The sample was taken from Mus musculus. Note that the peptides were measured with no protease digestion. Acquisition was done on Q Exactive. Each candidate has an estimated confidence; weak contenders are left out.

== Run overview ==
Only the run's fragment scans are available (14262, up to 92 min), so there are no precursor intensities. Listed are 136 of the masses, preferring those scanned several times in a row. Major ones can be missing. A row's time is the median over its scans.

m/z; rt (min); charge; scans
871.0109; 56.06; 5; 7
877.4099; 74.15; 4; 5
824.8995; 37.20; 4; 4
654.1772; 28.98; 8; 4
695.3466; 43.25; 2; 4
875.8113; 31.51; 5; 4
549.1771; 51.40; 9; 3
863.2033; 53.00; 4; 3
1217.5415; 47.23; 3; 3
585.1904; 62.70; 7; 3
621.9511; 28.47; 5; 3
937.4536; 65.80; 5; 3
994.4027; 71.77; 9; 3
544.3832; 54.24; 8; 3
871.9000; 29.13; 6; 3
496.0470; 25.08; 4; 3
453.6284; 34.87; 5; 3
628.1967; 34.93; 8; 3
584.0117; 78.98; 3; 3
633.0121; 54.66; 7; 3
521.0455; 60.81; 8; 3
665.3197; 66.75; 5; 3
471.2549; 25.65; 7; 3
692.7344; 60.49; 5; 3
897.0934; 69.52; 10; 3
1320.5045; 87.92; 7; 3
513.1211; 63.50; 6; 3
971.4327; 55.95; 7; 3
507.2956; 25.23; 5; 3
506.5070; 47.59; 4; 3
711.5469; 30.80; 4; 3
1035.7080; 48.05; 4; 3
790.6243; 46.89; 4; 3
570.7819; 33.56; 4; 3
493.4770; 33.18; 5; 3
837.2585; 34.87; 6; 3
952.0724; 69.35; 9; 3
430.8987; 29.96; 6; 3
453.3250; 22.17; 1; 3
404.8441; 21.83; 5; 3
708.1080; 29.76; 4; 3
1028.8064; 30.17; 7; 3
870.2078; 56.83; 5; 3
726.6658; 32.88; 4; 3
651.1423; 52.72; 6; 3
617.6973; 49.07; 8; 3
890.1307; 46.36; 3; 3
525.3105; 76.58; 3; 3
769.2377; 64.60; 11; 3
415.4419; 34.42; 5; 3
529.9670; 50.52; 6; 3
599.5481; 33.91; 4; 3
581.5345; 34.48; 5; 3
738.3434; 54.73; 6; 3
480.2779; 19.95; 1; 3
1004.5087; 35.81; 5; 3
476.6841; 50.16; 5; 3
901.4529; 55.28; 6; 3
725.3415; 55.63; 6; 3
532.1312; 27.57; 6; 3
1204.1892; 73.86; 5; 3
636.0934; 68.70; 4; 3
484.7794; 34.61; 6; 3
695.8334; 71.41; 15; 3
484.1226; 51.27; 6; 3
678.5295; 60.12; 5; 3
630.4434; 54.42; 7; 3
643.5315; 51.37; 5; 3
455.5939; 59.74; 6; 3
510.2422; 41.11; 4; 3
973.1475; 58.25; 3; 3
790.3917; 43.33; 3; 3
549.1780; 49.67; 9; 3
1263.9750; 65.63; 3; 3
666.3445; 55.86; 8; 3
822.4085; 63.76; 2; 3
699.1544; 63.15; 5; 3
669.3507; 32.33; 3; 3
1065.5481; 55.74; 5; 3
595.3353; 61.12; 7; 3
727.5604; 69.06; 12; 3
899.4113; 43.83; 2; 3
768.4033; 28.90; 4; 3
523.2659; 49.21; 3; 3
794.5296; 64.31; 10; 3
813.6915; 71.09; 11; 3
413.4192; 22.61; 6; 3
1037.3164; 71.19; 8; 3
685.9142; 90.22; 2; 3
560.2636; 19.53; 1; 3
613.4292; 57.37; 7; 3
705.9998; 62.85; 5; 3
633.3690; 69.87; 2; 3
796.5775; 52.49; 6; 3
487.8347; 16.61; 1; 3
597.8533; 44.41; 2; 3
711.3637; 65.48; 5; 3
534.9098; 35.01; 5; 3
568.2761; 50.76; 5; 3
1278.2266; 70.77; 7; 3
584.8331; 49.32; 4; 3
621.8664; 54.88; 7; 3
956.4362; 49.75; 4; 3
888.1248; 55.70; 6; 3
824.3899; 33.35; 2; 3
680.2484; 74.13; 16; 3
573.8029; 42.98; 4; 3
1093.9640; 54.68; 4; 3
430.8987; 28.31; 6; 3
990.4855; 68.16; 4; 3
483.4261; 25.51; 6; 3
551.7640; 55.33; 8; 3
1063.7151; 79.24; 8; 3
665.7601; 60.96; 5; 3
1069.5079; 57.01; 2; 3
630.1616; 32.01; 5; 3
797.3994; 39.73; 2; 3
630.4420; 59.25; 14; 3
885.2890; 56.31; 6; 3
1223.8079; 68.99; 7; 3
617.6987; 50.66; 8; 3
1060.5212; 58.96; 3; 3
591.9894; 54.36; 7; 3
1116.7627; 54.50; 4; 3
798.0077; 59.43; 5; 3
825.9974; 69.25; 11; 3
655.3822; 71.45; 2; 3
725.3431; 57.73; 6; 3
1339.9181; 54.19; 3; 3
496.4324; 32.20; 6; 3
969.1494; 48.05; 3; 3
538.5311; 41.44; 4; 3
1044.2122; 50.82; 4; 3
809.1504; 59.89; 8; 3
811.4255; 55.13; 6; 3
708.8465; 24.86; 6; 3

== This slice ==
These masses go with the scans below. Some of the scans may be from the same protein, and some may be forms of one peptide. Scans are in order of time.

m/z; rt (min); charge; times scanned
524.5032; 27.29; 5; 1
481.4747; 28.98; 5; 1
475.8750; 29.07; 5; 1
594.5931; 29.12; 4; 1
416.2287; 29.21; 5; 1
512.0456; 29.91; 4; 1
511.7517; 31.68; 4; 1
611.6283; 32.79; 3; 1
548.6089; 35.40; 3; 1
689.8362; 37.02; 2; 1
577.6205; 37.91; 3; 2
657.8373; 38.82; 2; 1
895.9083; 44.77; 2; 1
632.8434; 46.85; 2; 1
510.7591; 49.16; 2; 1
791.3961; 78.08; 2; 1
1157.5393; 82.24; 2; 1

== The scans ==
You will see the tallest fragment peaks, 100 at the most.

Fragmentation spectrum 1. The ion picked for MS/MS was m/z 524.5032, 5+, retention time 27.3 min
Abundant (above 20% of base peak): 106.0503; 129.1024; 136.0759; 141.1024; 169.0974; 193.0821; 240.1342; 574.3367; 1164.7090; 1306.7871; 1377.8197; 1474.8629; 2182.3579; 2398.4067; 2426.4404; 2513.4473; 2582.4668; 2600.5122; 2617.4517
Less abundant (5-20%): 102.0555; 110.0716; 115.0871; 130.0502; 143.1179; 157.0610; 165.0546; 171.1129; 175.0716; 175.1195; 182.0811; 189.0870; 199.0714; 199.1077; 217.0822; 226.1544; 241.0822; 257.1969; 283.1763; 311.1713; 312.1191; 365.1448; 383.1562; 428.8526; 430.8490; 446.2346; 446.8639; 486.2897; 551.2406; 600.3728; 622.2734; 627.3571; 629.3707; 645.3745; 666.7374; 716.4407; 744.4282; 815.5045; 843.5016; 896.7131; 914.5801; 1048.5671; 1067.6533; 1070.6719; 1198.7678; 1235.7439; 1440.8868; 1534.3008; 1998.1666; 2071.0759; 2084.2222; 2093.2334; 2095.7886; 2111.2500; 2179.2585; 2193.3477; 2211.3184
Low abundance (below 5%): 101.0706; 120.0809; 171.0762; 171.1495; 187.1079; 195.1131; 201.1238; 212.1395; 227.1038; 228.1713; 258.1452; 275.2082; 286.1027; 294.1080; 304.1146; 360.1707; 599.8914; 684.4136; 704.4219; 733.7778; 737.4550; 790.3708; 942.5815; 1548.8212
Matched peaks: imm E 102.0555, y1 106.0503, y2-H2O 175.0716, y2 193.0821, y3-H2O 304.1146, b4 446.2346, b5 574.3367, b11²⁺ 599.8914, b6-H2O 627.3571, b6 645.3745, b18³⁺ 666.7374, b19³⁺ 704.4219, a7 716.4407, b20³⁺ 737.4550, b7 744.4282, b8 843.5016, a9 914.5801, b9 942.5815, b10 1070.6719, b11 1198.7678, b13 1440.8868, y14 1548.8212, b18 1998.1666, b19-H2O 2093.2334, b19 2111.2500, b20-NH3 2193.3477, a22 2398.4067, b22 2426.4404, b23 2513.4473
Sequences that fit:
  SRTTKAVVVKKIETRDGKLVSESS - almost certain
Protein: Keratin, type II cytoskeletal 8 (Krt8, P11679) (or a close relative)

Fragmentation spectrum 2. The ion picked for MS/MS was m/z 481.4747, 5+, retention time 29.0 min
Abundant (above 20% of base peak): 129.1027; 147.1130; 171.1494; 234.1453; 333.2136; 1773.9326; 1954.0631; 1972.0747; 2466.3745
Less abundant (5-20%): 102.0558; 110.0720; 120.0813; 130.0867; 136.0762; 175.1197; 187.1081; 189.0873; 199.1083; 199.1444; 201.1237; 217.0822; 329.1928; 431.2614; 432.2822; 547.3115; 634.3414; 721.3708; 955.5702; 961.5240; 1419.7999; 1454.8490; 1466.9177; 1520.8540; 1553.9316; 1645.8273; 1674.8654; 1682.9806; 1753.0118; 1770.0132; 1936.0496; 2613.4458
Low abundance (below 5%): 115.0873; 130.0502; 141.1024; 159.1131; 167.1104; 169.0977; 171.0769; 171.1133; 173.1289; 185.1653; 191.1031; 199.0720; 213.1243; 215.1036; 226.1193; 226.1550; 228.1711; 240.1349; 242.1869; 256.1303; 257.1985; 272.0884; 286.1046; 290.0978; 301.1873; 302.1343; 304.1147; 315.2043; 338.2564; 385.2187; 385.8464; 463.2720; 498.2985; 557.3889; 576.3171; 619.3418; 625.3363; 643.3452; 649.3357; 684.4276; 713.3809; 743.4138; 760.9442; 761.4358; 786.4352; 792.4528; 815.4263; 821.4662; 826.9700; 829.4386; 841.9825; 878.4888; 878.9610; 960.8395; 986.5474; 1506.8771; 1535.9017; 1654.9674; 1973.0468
Matched peaks: imm E 102.0558, y1-H2O 129.1027, y1-NH3 130.0867, y1 147.1130, int VS-CO 159.1131, y3²⁺ 167.1104, int VS-H2O 169.0977, a2 171.1494, int VS 187.1081, int SE-CO 189.0873, int SE-H2O 199.0720, b2 199.1444, int DV 215.1036, int SE 217.0822, b4²⁺ 228.1711, y2 234.1453, int KI 242.1869, int KK 257.1985, int SSD-H2O 272.0884, int SES-H2O 286.1046, int SSD 290.0978, int SDV 302.1343, int SES 304.1147, y3-H2O 315.2043, y3 333.2136, y4 432.2822, y5 547.3115, y6 634.3414, b12²⁺ 684.4276, y7 721.3708, b18²⁺ 986.5474, b13 1466.9177, b14 1553.9316, b15 1682.9806, b16 1770.0132, b18-H2O 1954.0631, b18 1972.0747
Sequences that fit:
  VVKKIETRDGKLVSESSDVVSK - almost certain
Protein: Keratin, type II cytoskeletal 8 (Krt8, P11679) (or a close relative)

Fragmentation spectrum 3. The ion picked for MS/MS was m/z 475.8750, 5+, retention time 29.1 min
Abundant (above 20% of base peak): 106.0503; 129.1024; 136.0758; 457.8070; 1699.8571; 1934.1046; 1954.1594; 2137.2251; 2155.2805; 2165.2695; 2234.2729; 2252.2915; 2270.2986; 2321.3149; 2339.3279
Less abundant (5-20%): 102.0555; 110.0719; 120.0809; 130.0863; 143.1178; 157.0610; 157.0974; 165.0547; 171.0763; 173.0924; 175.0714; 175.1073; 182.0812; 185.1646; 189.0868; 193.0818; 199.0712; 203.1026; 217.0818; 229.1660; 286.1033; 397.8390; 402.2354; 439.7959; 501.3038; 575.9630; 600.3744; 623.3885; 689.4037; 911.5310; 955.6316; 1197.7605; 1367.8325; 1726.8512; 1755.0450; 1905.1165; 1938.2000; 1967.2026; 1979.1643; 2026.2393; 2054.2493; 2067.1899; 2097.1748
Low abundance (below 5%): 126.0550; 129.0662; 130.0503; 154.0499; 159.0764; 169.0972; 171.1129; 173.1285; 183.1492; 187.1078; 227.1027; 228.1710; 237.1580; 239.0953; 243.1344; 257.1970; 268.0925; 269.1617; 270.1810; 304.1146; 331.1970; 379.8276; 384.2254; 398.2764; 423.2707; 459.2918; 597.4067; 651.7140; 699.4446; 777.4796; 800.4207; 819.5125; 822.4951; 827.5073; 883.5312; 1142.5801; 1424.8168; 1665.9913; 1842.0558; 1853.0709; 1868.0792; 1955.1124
Against scan 1, the neutral mass is about 243.14 Da lighter. Recurring here: scan 1's y1 and y2. Shifted by that mass: that scan's b5 to 331.1970 (b3 here), b6 to 402.2354 (b4 here), b8 to 600.3744 (b6 here), b9 to 699.4446 (b7 here), b11 to 955.6316 (b9 here).
Matched peaks: imm E 102.0555, y1 106.0503, b3-H2O²⁺ 157.0974, y2-H2O 175.0714, a2 175.1073, y2 193.0818, b2 203.1026, int AVV 270.1810, y3-H2O 304.1146, b3 331.1970, b4-H2O 384.2254, int KAVV 398.2764, b4 402.2354, b5 501.3038, b6 600.3744, b17³⁺ 623.3885, b7 699.4446, b9 955.6316, b11 1197.7605, b16 1755.0450, b18 1967.2026, a19 2026.2393, b19 2054.2493, b20-H2O 2165.2695, b21-H2O 2252.2915, b21 2270.2986
Sequences that fit:
  TTKAVVVKKIETRDGKLVSESS - almost certain
Protein: Keratin, type II cytoskeletal 8 (Krt8, P11679) (or a close relative)

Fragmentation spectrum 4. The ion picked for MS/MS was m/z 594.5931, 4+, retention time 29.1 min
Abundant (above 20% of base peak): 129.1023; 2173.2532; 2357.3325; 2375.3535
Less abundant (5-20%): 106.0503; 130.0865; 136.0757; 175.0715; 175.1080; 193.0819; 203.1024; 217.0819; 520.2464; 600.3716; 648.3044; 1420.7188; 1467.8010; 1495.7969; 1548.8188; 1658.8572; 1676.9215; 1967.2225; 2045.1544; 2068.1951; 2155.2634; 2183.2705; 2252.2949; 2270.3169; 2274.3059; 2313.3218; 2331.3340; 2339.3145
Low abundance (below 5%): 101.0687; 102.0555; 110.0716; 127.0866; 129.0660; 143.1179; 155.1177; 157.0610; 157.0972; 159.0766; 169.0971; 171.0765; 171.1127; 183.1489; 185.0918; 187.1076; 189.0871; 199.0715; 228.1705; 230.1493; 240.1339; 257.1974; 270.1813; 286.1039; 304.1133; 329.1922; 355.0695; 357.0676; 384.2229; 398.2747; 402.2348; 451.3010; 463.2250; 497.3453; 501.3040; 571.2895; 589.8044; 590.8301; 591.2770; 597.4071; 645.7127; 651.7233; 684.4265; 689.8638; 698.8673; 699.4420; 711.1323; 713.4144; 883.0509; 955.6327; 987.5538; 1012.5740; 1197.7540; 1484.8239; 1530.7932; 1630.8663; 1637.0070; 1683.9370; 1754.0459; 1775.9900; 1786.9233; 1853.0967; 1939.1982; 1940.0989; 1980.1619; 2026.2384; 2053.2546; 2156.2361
Same neutral mass as scan 3, at another charge and at about the same time. The peaks in common include scan 3's b6, b7, b9, b11, b18, b21, y1 and y2.
Matched peaks: imm E 102.0555, y1 106.0503, b3-H2O²⁺ 157.0972, y2-H2O 175.0715, a2 175.1080, b2-H2O 185.0918, y2 193.0819, b2 203.1024, int AVV 270.1813, y3-H2O 304.1133, b4-H2O 384.2229, int KAVV 398.2747, b4 402.2348, b5 501.3040, y11²⁺ 589.8044, b6 600.3716, b7 699.4420, b9 955.6327, y18²⁺ 987.5538, b11 1197.7540, y13 1420.7188, y14-H2O 1530.7932, y14 1548.8188, y15 1676.9215, y16 1775.9900, a18 1939.1982, b18 1967.2225, y19 2045.1544, y20-H2O 2155.2634, y20-NH3 2156.2361, y20 2173.2532, b20 2183.2705, b21-H2O 2252.2949, b21 2270.3169, y21 2274.3059, p 2375.3535
Sequences that fit:
  TTKAVVVKKIETRDGKLVSESS - almost certain
Protein: Keratin, type II cytoskeletal 8 (Krt8, P11679) (or a close relative)

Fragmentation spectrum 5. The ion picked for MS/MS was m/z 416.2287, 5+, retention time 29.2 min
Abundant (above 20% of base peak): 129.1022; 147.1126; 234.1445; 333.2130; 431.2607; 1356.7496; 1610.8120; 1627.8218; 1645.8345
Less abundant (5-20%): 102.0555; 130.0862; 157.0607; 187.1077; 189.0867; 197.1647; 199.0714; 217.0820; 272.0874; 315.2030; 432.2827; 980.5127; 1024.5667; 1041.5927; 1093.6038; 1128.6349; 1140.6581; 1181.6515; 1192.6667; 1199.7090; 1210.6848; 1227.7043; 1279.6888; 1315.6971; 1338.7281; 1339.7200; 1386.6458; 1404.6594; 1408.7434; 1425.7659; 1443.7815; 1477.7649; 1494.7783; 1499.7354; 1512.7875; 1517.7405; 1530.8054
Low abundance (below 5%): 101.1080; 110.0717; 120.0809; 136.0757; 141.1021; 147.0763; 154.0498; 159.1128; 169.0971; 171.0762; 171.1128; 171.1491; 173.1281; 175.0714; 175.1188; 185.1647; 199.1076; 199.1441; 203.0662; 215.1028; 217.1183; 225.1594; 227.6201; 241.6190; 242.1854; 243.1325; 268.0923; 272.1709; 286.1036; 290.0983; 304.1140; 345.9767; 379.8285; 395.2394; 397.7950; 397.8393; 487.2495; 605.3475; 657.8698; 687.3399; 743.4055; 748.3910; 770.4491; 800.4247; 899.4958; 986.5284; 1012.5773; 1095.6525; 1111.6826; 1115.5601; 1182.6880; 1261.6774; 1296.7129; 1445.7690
Compared with scan 2, this peptide measures about 326.23 Da lighter. The peaks in common include scan 2's y1, y2, y3 and y4. Shifted by that mass: scan 2's b14 to 1227.7043 (b11 here), b15 to 1356.7496 (b12 here), b16 to 1443.7815 (b13 here), b18 to 1645.8345 (b15 here).
Matched peaks: a1 101.1080, imm E 102.0555, y1-H2O 129.1022, y1-NH3 130.0862, int SS-CO 147.0763, y1 147.1126, int SS-H2O 157.0607, int VS-CO 159.1128, int VS-H2O 169.0971, int VV-CO 171.1491, int SS 175.0714, int VS 187.1077, int SE-CO 189.0867, int SE-H2O 199.0714, int VV 199.1441, int SD 203.0662, int DV 215.1028, int SE 217.0820, y2-NH3 217.1183, b2-NH3 225.1594, y2 234.1445, b2 242.1854, int IE 243.1325, int SSD-H2O 272.0874, int SES-H2O 286.1036, int SSD 290.0983, int SES 304.1140, y3-H2O 315.2030, y3 333.2130, y4 432.2827, b11-H2O²⁺ 605.3475, b6 743.4055, b7 800.4247, b9-NH3 1024.5667, b9 1041.5927, b10 1140.6581, a11 1199.7090, b11-NH3 1210.6848, b11 1227.7043, b12-H2O 1338.7281, b12-NH3 1339.7200, b12 1356.7496, b13-H2O 1425.7659, b13 1443.7815, b14-H2O 1512.7875, b14 1530.8054, b15-H2O 1627.8218, b15 1645.8345
Sequences that fit:
  KIETRDGKLVSESSDVVSK - almost certain
Protein: Keratin, type II cytoskeletal 8 (Krt8, P11679) (or a close relative)

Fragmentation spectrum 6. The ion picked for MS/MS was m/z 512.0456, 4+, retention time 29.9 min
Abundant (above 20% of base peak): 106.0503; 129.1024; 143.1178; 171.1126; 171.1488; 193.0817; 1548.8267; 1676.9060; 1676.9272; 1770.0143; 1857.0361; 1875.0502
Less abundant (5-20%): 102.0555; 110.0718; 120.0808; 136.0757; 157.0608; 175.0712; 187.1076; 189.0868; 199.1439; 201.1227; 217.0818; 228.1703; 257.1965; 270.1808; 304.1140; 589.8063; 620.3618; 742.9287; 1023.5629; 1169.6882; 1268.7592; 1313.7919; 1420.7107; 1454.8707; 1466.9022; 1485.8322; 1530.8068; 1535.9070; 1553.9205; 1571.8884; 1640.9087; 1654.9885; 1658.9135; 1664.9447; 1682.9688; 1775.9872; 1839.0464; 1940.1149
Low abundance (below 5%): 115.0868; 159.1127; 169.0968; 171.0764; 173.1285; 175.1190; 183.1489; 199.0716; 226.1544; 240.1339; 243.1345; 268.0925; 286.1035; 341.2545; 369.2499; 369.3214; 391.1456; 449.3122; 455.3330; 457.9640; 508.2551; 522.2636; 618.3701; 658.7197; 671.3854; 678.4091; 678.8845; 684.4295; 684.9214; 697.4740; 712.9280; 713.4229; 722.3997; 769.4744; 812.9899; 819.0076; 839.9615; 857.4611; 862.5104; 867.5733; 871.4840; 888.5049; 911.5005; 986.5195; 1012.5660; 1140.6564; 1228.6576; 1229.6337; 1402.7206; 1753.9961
Against scan 3, this peptide measures about 330.19 Da lighter. Recurring here: scan 3's y1 and y2. Shifted by that mass: that scan's b5 to 171.1126 (b2 here), b6 to 270.1808 (b3 here), b7 to 369.2499 (b4 here), b11 to 867.5733 (b8 here), b21 to 1940.1149 (b18 here).
Matched peaks: imm E 102.0555, y1 106.0503, a2 143.1178, int VS-CO 159.1127, int VS-H2O 169.0968, b2 171.1126, int VV-CO 171.1488, y2-H2O 175.0712, int VS 187.1076, int SE-CO 189.0868, y2 193.0817, int SE-H2O 199.0716, int VV 199.1439, int SE 217.0818, int VK 228.1703, int IE 243.1345, int KK 257.1965, b3 270.1808, y3-H2O 304.1140, a4 341.2545, b4 369.2499, y4-H2O 391.1456, int VVKK 455.3330, y11²⁺ 589.8063, b17³⁺ 618.3701, y18³⁺ 658.7197, b13²⁺ 712.9280, b14²⁺ 769.4744, b15²⁺ 819.0076, b16²⁺ 862.5104, b8 867.5733, y16²⁺ 888.5049, y13-H2O 1402.7206, y13 1420.7107, y14-H2O 1530.8068, y14 1548.8267, y15-H2O 1658.9135, y15 1676.9272, y16 1775.9872, y17-H2O 1857.0361, y17 1875.0502, b18 1940.1149
Sequences that fit:
  AVVVKKIETRDGKLVSESS - almost certain
Protein: Keratin, type II cytoskeletal 8 (Krt8, P11679) (or a close relative)

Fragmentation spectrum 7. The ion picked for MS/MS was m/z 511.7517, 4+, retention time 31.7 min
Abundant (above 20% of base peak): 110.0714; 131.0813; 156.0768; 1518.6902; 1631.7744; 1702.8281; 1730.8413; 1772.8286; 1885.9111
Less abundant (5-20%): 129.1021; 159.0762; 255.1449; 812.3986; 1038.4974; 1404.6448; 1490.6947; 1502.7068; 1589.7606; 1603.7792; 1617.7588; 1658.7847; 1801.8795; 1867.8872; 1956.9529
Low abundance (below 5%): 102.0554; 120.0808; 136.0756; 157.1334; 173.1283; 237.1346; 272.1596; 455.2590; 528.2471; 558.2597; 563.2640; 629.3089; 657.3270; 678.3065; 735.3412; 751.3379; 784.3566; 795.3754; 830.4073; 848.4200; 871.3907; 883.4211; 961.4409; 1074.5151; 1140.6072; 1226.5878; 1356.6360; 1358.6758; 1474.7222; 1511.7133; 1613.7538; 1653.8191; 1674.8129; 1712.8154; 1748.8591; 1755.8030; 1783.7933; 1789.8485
Matched peaks: imm E 102.0554, imm H 110.0714, imm F 120.0808, a2 131.0813, y1 156.0768, b2 159.0762, y2-H2O 237.1346, y2 255.1449, b3 272.1596, y5 528.2471, y10²⁺ 563.2640, y16³⁺ 629.3089, y12²⁺ 678.3065, y7-NH3 795.3754, y7 812.3986, y9 1038.4974, y11 1226.5878, y13 1511.7133, y14 1658.7847, y15-NH3 1755.8030, y15 1772.8286, b16 1789.8485, y16-H2O 1867.8872, y16 1885.9111, y17 1956.9529
Sequences that fit:
  SALNFRETSPEQRGSEVH - almost certain
Protein: Desmin (Des, P31001)

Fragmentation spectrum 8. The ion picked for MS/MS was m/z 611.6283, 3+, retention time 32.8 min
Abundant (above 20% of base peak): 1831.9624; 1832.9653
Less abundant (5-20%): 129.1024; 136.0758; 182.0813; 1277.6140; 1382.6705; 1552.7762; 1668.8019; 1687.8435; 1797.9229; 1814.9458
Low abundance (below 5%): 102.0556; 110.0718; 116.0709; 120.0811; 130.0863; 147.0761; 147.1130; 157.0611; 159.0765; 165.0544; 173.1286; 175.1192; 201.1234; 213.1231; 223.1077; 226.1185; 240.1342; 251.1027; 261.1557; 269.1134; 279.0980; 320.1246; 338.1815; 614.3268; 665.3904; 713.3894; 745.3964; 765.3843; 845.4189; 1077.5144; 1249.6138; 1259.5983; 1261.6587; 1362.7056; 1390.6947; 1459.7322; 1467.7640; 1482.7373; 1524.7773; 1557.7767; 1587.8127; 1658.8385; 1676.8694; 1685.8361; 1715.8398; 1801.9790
Matched peaks: imm H 110.0718, imm Y 136.0758, a2 173.1286, y1 182.0813, b2 201.1234, y2-H2O 251.1027, y2 269.1134, b3 338.1815, a13 1249.6138, b13-H2O 1259.5983, b13 1277.6140, a14 1362.7056, b14 1390.6947
Sequences that fit:
  SIHTKTTSGYSGGLSSSY - highly likely
Protein: Keratin, type II cytoskeletal 8 (Krt8, P11679) (or a close relative)

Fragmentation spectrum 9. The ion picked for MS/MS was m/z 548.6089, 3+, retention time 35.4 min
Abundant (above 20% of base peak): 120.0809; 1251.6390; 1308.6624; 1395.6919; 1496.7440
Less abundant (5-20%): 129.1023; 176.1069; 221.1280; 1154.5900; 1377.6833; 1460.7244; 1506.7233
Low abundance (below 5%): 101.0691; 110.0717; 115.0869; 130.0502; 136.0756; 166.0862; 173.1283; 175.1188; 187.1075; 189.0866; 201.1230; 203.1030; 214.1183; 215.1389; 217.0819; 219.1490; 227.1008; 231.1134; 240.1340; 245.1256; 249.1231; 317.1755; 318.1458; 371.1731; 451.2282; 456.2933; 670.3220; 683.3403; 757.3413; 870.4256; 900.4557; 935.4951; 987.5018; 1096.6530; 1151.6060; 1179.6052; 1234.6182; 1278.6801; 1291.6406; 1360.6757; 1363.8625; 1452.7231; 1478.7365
Matched peaks: imm F 120.0809, int IS-CO 173.1283, y1 175.1188, int TS 189.0866, int IS 201.1230, a2 221.1280, b2-H2O 231.1134, y2-NH3 245.1256, b2 249.1231, b3-H2O 318.1458, y6 670.3220, y7 757.3413, y8 870.4256, y11 1154.5900, y12-NH3 1234.6182, y12 1251.6390, y13-NH3 1291.6406, y13 1308.6624, y14-H2O 1377.6833, y14 1395.6919, y15-H2O 1478.7365, y15 1496.7440
Sequences that fit:
  FTSGPGARISSSSFSR - almost certain
Protein: Keratin, type II cytoskeletal 8 (Krt8, P11679) (or a close relative)

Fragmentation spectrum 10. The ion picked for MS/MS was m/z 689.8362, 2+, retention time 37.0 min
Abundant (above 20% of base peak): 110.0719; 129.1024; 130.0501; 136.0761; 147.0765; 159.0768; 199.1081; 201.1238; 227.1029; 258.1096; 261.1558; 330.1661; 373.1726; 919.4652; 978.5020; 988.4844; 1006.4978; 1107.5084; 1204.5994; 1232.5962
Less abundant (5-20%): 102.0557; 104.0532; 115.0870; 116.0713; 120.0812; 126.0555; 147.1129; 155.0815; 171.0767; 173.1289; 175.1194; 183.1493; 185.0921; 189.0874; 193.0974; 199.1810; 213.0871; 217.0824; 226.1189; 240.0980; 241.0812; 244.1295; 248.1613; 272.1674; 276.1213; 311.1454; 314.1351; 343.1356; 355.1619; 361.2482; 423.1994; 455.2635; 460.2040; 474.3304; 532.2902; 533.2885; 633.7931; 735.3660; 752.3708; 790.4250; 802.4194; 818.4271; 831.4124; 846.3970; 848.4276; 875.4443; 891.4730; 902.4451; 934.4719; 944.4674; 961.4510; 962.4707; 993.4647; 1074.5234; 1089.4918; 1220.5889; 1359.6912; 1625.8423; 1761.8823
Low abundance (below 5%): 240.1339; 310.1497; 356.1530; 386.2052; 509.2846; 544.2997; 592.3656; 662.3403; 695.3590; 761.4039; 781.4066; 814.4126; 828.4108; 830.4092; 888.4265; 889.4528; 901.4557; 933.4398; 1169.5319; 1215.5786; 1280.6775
Compared with scan 7, this peptide measures about 665.32 Da lighter. The peaks in common include that scan's b2. Moved by the same mass: that scan's y7 to 147.0765 (y1 here), y9 to 373.1726 (y3 here), y13 to 846.3970 (y7 here), y14 to 993.4647 (y8 here), y15 to 1107.5084 (y9 here).
Matched peaks: imm E 102.0557, imm F 120.0812, y1-NH3 130.0501, y1 147.0765, b2 159.0768, int TS-H2O 171.0767, int SP 185.0921, int TS 189.0874, int PE-CO 199.1081, int PE 227.1029, y2-H2O 258.1096, y2 276.1213, int SPE 314.1351, y3-H2O 355.1619, y3 373.1726, b4 386.2052, y4 460.2040, y7 846.3970, a8 891.4730, b8-H2O 901.4557, b8-NH3 902.4451, b8 919.4652, a9 978.5020, b9-H2O 988.4844, y8 993.4647, b9 1006.4978, y9-H2O 1089.4918, y9 1107.5084, a11 1204.5994, y10 1220.5889, b11 1232.5962
Sequences that fit:
  SALNFRETSPEQ - almost certain
Protein: Desmin (Des, P31001)

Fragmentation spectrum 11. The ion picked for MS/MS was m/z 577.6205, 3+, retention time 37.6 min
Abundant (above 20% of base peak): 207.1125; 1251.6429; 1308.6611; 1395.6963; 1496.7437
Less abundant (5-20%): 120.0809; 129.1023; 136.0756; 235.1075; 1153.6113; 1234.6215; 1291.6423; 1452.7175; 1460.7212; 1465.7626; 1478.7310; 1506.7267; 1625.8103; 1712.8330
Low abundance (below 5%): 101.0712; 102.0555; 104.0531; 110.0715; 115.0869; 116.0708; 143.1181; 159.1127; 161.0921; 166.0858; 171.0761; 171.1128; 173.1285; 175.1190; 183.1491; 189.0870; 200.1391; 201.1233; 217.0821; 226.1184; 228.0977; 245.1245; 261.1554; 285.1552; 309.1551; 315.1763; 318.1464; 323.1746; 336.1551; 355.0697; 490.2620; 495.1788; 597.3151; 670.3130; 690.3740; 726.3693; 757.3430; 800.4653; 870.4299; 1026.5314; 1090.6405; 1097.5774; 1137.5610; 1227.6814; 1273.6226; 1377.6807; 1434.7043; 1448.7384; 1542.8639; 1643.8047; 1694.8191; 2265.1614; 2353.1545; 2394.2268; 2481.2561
Compared with scan 9, the neutral mass is about 87.03 Da heavier. Recurring here: that scan's y1, y6, y7, y8, y12, y13, y14 and y15. Moved by the same mass: scan 9's b2 to 336.1551 (b3 here).
Matched peaks: imm F 120.0809, int TS-CO 161.0921, int TS-H2O 171.0761, int IS-CO 173.1285, y1 175.1190, int TS 189.0870, int IS 201.1233, a2 207.1125, int PGA 226.1184, b2 235.1075, y2-NH3 245.1245, b3-H2O 318.1464, b3 336.1551, y6 670.3130, y7 757.3430, y8 870.4299, y9 1026.5314, y10 1097.5774, y11-NH3 1137.5610, y12-NH3 1234.6215, y12 1251.6429, y13-NH3 1291.6423, y13 1308.6611, y14-H2O 1377.6807, y14 1395.6963, y15-H2O 1478.7310, y15 1496.7437, y16-H2O 1625.8103, y16 1643.8047
Sequences that fit:
  SFTSGPGARISSSSFSR - almost certain
Protein: Keratin, type II cytoskeletal 8 (Krt8, P11679) (or a close relative)

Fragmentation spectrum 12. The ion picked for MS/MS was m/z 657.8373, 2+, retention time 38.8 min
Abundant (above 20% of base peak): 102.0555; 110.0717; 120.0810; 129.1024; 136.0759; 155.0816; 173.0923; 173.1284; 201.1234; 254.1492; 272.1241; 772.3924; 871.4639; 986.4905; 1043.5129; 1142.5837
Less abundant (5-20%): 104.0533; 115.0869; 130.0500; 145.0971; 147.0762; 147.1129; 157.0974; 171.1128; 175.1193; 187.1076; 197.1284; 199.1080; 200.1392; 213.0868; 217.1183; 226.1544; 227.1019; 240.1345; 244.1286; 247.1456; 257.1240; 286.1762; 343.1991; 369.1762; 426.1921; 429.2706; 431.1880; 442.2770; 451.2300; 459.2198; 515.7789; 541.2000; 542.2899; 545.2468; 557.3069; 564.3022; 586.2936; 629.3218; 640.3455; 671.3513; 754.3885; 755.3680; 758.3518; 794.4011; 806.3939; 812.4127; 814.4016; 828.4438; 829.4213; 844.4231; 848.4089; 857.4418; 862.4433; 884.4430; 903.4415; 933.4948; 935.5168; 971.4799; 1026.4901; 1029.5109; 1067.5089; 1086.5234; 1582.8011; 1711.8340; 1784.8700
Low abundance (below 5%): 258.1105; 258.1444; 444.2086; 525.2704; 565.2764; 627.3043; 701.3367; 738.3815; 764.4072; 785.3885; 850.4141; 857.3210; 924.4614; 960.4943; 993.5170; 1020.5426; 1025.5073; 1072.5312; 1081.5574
Matched peaks: a2 145.0971, b2-H2O 155.0816, y2-H2O 171.1128, b2 173.0923, int TVG-H2O 240.1345, b3-H2O 254.1492, int TVG 258.1444, int VGD 272.1241, y3 286.1762, y4 442.2770, b5 444.2086, b6-H2O 525.2704, y5 557.3069, y6-H2O 640.3455, y7-H2O 754.3885, y7-NH3 755.3680, y7 772.3924, y8 871.4639, y9 986.4905, y10-H2O 1025.5073, y10-NH3 1026.4901, y10 1043.5129, y11 1142.5837
Sequences that fit:
  ATVGDVNTDRPGL - almost certain
Protein: Acyl-CoA-binding protein (Dbi, P31786)

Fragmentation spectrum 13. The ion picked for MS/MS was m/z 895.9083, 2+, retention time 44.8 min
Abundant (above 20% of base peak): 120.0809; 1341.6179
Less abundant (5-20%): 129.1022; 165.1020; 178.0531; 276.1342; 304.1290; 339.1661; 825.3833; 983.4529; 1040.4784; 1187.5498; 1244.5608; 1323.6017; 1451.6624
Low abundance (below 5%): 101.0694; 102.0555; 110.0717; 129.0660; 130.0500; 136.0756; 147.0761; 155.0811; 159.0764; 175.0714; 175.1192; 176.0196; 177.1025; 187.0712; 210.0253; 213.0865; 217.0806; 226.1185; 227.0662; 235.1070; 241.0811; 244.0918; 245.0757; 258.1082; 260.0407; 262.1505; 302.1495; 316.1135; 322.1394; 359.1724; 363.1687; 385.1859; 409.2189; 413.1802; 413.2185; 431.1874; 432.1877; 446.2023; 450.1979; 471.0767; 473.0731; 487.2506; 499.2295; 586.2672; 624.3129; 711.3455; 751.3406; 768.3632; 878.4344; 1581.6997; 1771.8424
Matched peaks: imm Q 101.0694, imm F 120.0809, int AG 129.0660, a2 147.0761, int PG 155.0811, int SA 159.0764, b2 175.0714, y1 175.1192, int QP 226.1185, int SF 235.1070, y2 262.1505, int FQ 276.1342, int PGF 302.1495, b3-H2O 304.1290, b3 322.1394, int PGFG 359.1724, int SFQ 363.1687, y3 409.2189, b4-H2O 432.1877, int PGFGS 446.2023, b4 450.1979, b6-H2O 586.2672, y5 624.3129, y6 711.3455, b7 751.3406, y7 768.3632, y8 825.3833, y10 983.4529, y11 1040.4784, y12 1187.5498, y13 1244.5608, y14-H2O 1323.6017, y14 1341.6179, y15-H2O 1451.6624
Sequences that fit:
  SSFQPGFGSAGGSNTFSR - almost certain
Protein: Keratin, type II cytoskeletal 8 (Krt8, P11679) (or a close relative)

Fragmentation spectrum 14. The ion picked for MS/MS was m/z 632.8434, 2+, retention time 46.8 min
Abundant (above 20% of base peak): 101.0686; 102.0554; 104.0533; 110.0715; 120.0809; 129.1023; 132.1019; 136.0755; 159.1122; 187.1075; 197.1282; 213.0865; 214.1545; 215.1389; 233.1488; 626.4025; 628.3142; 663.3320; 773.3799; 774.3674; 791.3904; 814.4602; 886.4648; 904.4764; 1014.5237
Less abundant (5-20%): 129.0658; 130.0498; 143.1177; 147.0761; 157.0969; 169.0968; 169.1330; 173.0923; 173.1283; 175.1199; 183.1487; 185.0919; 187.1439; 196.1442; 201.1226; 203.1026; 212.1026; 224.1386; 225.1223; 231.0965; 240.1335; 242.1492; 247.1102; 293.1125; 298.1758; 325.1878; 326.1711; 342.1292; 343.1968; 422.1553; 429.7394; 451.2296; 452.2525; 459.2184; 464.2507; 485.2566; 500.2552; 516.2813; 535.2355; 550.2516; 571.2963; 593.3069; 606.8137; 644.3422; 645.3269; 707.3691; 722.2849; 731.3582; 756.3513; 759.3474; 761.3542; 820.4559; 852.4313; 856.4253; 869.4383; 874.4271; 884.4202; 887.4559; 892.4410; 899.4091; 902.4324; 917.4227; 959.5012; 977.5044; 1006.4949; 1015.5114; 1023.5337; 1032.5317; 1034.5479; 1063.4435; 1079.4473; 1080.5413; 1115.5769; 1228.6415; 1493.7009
Matched peaks: imm E 102.0554, y1 132.1019, imm Y 136.0755, a2 214.1545, y2-H2O 215.1389, b2-H2O 224.1386, b2-NH3 225.1223, y2 233.1488, b2 242.1492, y3-H2O 343.1968, int YEE 422.1553, b4-NH3 516.2813, int YEEL 535.2355, int KYEE 550.2516, b5-H2O 644.3422, b5-NH3 645.3269, b6-H2O 773.3799, b6-NH3 774.3674, b6 791.3904, b7-H2O 886.4648, b7-NH3 887.4559, b7 904.4764, b8-H2O 1014.5237, b8-NH3 1015.5114, y8 1023.5337, b8 1032.5317, b9-H2O 1115.5769
Sequences that fit:
  QIKYEELQTL - highly likely
Protein: Keratin, type II cytoskeletal 8 (Krt8, P11679) (or a close relative)

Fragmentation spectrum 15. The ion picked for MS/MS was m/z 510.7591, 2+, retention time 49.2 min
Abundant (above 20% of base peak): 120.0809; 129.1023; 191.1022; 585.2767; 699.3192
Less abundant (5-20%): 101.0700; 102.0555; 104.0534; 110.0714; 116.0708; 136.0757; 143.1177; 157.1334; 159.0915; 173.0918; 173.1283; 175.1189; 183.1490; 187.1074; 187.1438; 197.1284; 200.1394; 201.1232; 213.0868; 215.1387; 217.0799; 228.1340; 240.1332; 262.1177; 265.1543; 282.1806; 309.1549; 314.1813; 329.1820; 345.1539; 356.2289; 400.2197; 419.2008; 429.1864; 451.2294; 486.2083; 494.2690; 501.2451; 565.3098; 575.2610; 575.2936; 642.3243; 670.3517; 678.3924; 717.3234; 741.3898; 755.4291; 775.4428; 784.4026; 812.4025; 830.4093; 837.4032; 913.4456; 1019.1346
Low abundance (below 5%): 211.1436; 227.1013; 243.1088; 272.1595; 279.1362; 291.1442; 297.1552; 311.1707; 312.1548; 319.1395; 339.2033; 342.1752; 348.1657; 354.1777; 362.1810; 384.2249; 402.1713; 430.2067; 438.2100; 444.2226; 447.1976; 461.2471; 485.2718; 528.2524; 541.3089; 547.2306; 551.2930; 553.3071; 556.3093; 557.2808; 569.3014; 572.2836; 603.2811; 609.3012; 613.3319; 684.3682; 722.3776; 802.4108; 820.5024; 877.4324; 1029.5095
Matched peaks: imm F 120.0809, y2-H2O 173.0918, y2 191.1022, int AGV 228.1340, int GGAG 243.1088, b3 262.1177, int GIT 272.1595, a4 291.1442, b4 319.1395, int GGIT 329.1820, y5-H2O 400.2197, a6 419.2008, b6-H2O 429.1864, b6 447.1976, b7-H2O 486.2083, y7-H2O 556.3093, a8 575.2936, b8-H2O 585.2767, b8 603.2811, y9-H2O 684.3682, b10-H2O 699.3192, b10 717.3234, y10-H2O 741.3898, b11-H2O 812.4025, b11 830.4093, b12-H2O 913.4456
Sequences that fit:
  GGFGGAGVGGITA - highly likely
Protein: Keratin, type II cytoskeletal 8 (Krt8, P11679) (or a close relative)

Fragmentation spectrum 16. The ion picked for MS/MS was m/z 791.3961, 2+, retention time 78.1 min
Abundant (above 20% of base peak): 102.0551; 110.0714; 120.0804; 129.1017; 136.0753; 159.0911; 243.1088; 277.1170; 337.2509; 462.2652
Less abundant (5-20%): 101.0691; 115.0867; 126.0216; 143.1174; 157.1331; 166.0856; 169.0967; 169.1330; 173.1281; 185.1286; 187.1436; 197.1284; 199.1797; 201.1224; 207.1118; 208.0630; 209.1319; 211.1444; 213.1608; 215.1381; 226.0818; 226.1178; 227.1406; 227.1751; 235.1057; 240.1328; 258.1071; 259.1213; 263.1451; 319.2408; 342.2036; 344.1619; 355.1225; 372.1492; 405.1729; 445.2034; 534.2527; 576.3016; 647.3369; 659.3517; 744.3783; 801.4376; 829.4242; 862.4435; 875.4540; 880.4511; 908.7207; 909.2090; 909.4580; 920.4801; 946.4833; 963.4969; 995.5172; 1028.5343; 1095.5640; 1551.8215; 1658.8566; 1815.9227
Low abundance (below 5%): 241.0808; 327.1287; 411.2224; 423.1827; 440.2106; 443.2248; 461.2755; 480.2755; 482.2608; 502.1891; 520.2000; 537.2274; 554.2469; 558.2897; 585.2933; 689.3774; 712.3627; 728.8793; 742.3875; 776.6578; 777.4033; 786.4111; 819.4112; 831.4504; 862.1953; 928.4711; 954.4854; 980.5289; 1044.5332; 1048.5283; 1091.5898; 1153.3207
Matched peaks: imm Q 101.0691, imm E 102.0551, imm F 120.0804, y1 166.0856, a2 199.1797, b2 227.1751, int ADA 258.1071, y2-H2O 277.1170, b3 342.2036, int NQE 372.1492, y3-H2O 405.1729, y3 423.1827, y4-NH3 520.2000, y4 537.2274, b5-H2O 558.2897, b5 576.3016, b6 689.3774, b8 875.4540, b9-H2O 928.4711, b9 946.4833
Sequences that fit:
  LLDFSLADAVNQEF - almost certain
Protein: Desmin (Des, P31001)

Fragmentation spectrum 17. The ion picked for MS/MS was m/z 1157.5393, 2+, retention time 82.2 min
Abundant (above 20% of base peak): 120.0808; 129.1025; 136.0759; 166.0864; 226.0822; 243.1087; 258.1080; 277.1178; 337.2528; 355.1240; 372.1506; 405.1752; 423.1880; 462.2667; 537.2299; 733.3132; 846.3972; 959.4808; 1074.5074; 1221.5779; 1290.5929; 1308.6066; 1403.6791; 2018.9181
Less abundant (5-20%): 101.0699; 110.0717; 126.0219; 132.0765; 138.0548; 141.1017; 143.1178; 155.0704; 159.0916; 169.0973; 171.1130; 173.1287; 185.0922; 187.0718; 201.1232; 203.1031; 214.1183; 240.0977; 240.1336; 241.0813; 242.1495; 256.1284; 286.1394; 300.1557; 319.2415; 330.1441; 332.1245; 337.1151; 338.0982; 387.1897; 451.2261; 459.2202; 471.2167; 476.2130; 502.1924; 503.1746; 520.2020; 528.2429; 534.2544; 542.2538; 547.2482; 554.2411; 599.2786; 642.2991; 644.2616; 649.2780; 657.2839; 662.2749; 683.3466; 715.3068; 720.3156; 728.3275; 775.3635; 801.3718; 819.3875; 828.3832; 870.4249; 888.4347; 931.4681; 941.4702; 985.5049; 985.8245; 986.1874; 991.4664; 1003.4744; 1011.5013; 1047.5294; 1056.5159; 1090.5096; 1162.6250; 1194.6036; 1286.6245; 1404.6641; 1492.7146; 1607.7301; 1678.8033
Compared with scan 16, this peptide measures about 732.29 Da heavier. Shared peaks include scan 16's y1, y3 and y4. Moved by the same mass: that scan's b2 to 959.4808 (b10 here), b3 to 1074.5074 (b11 here), b5 to 1308.6066 (b13 here), b9 to 1678.8033 (b17 here).
Matched peaks: imm Q 101.0699, imm F 120.0808, imm Y 136.0759, a2 141.1017, y1 166.0864, b2 169.0973, int AGE-H2O 240.0977, b3 256.1284, int AGE 258.1080, y2-H2O 277.1178, int DAV 286.1394, int GEL 300.1557, int NQE 372.1506, int SLAD 387.1897, y3-H2O 405.1752, y3 423.1880, int VNQE 471.2167, b5 476.2130, y4-NH3 520.2020, y4 537.2299, b6 547.2482, b8-H2O 715.3068, b8 733.3132, b9-H2O 828.3832, b9 846.3972, b10-H2O 941.4702, b10 959.4808, b11 1074.5074, b12 1221.5779, b13-H2O 1290.5929, b13 1308.6066, b14-H2O 1403.6791, b15 1492.7146, b17 1678.8033
Sequences that fit:
  APSYGAGELLDFSLADAVNQEF - highly likely
Protein: Desmin (Des, P31001)

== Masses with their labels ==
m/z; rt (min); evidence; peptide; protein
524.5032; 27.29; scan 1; SRTTKAVVVKKIETRDGKLVSESS; Krt8 (or a close relative)
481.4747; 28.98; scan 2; VVKKIETRDGKLVSESSDVVSK; Krt8 (or a close relative)
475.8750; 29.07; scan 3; TTKAVVVKKIETRDGKLVSESS; Krt8 (or a close relative)
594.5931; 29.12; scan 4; TTKAVVVKKIETRDGKLVSESS; Krt8 (or a close relative)
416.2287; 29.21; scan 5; KIETRDGKLVSESSDVVSK; Krt8 (or a close relative)
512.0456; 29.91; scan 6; AVVVKKIETRDGKLVSESS; Krt8 (or a close relative)
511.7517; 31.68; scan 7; SALNFRETSPEQRGSEVH; Des
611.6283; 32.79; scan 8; SIHTKTTSGYSGGLSSSY; Krt8 (or a close relative)
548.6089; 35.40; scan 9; FTSGPGARISSSSFSR; Krt8 (or a close relative)
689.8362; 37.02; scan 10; SALNFRETSPEQ; Des
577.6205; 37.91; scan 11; SFTSGPGARISSSSFSR; Krt8 (or a close relative)
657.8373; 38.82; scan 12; ATVGDVNTDRPGL; Dbi
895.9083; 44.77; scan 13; SSFQPGFGSAGGSNTFSR; Krt8 (or a close relative)
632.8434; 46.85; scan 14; QIKYEELQTL; Krt8 (or a close relative)
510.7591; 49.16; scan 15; GGFGGAGVGGITA; Krt8 (or a close relative)
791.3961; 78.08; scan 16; LLDFSLADAVNQEF; Des
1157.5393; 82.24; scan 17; APSYGAGELLDFSLADAVNQEF; Des

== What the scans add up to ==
- Scans 1, 2, 3, 4, 5, 6, 8, 9, 11, 13, 14 and 15: 11 peptides of Keratin, type II cytoskeletal 8 (Krt8, P11679). These scans cover residues 24-40, 59-71, 289-298, 416-433 and 446-490 of its 490 residues.
- Scans 7, 10, 16 and 17: 4 peptides of Desmin (Des, P31001). These scans cover residues 79-100 and 423-440 of its 469 residues.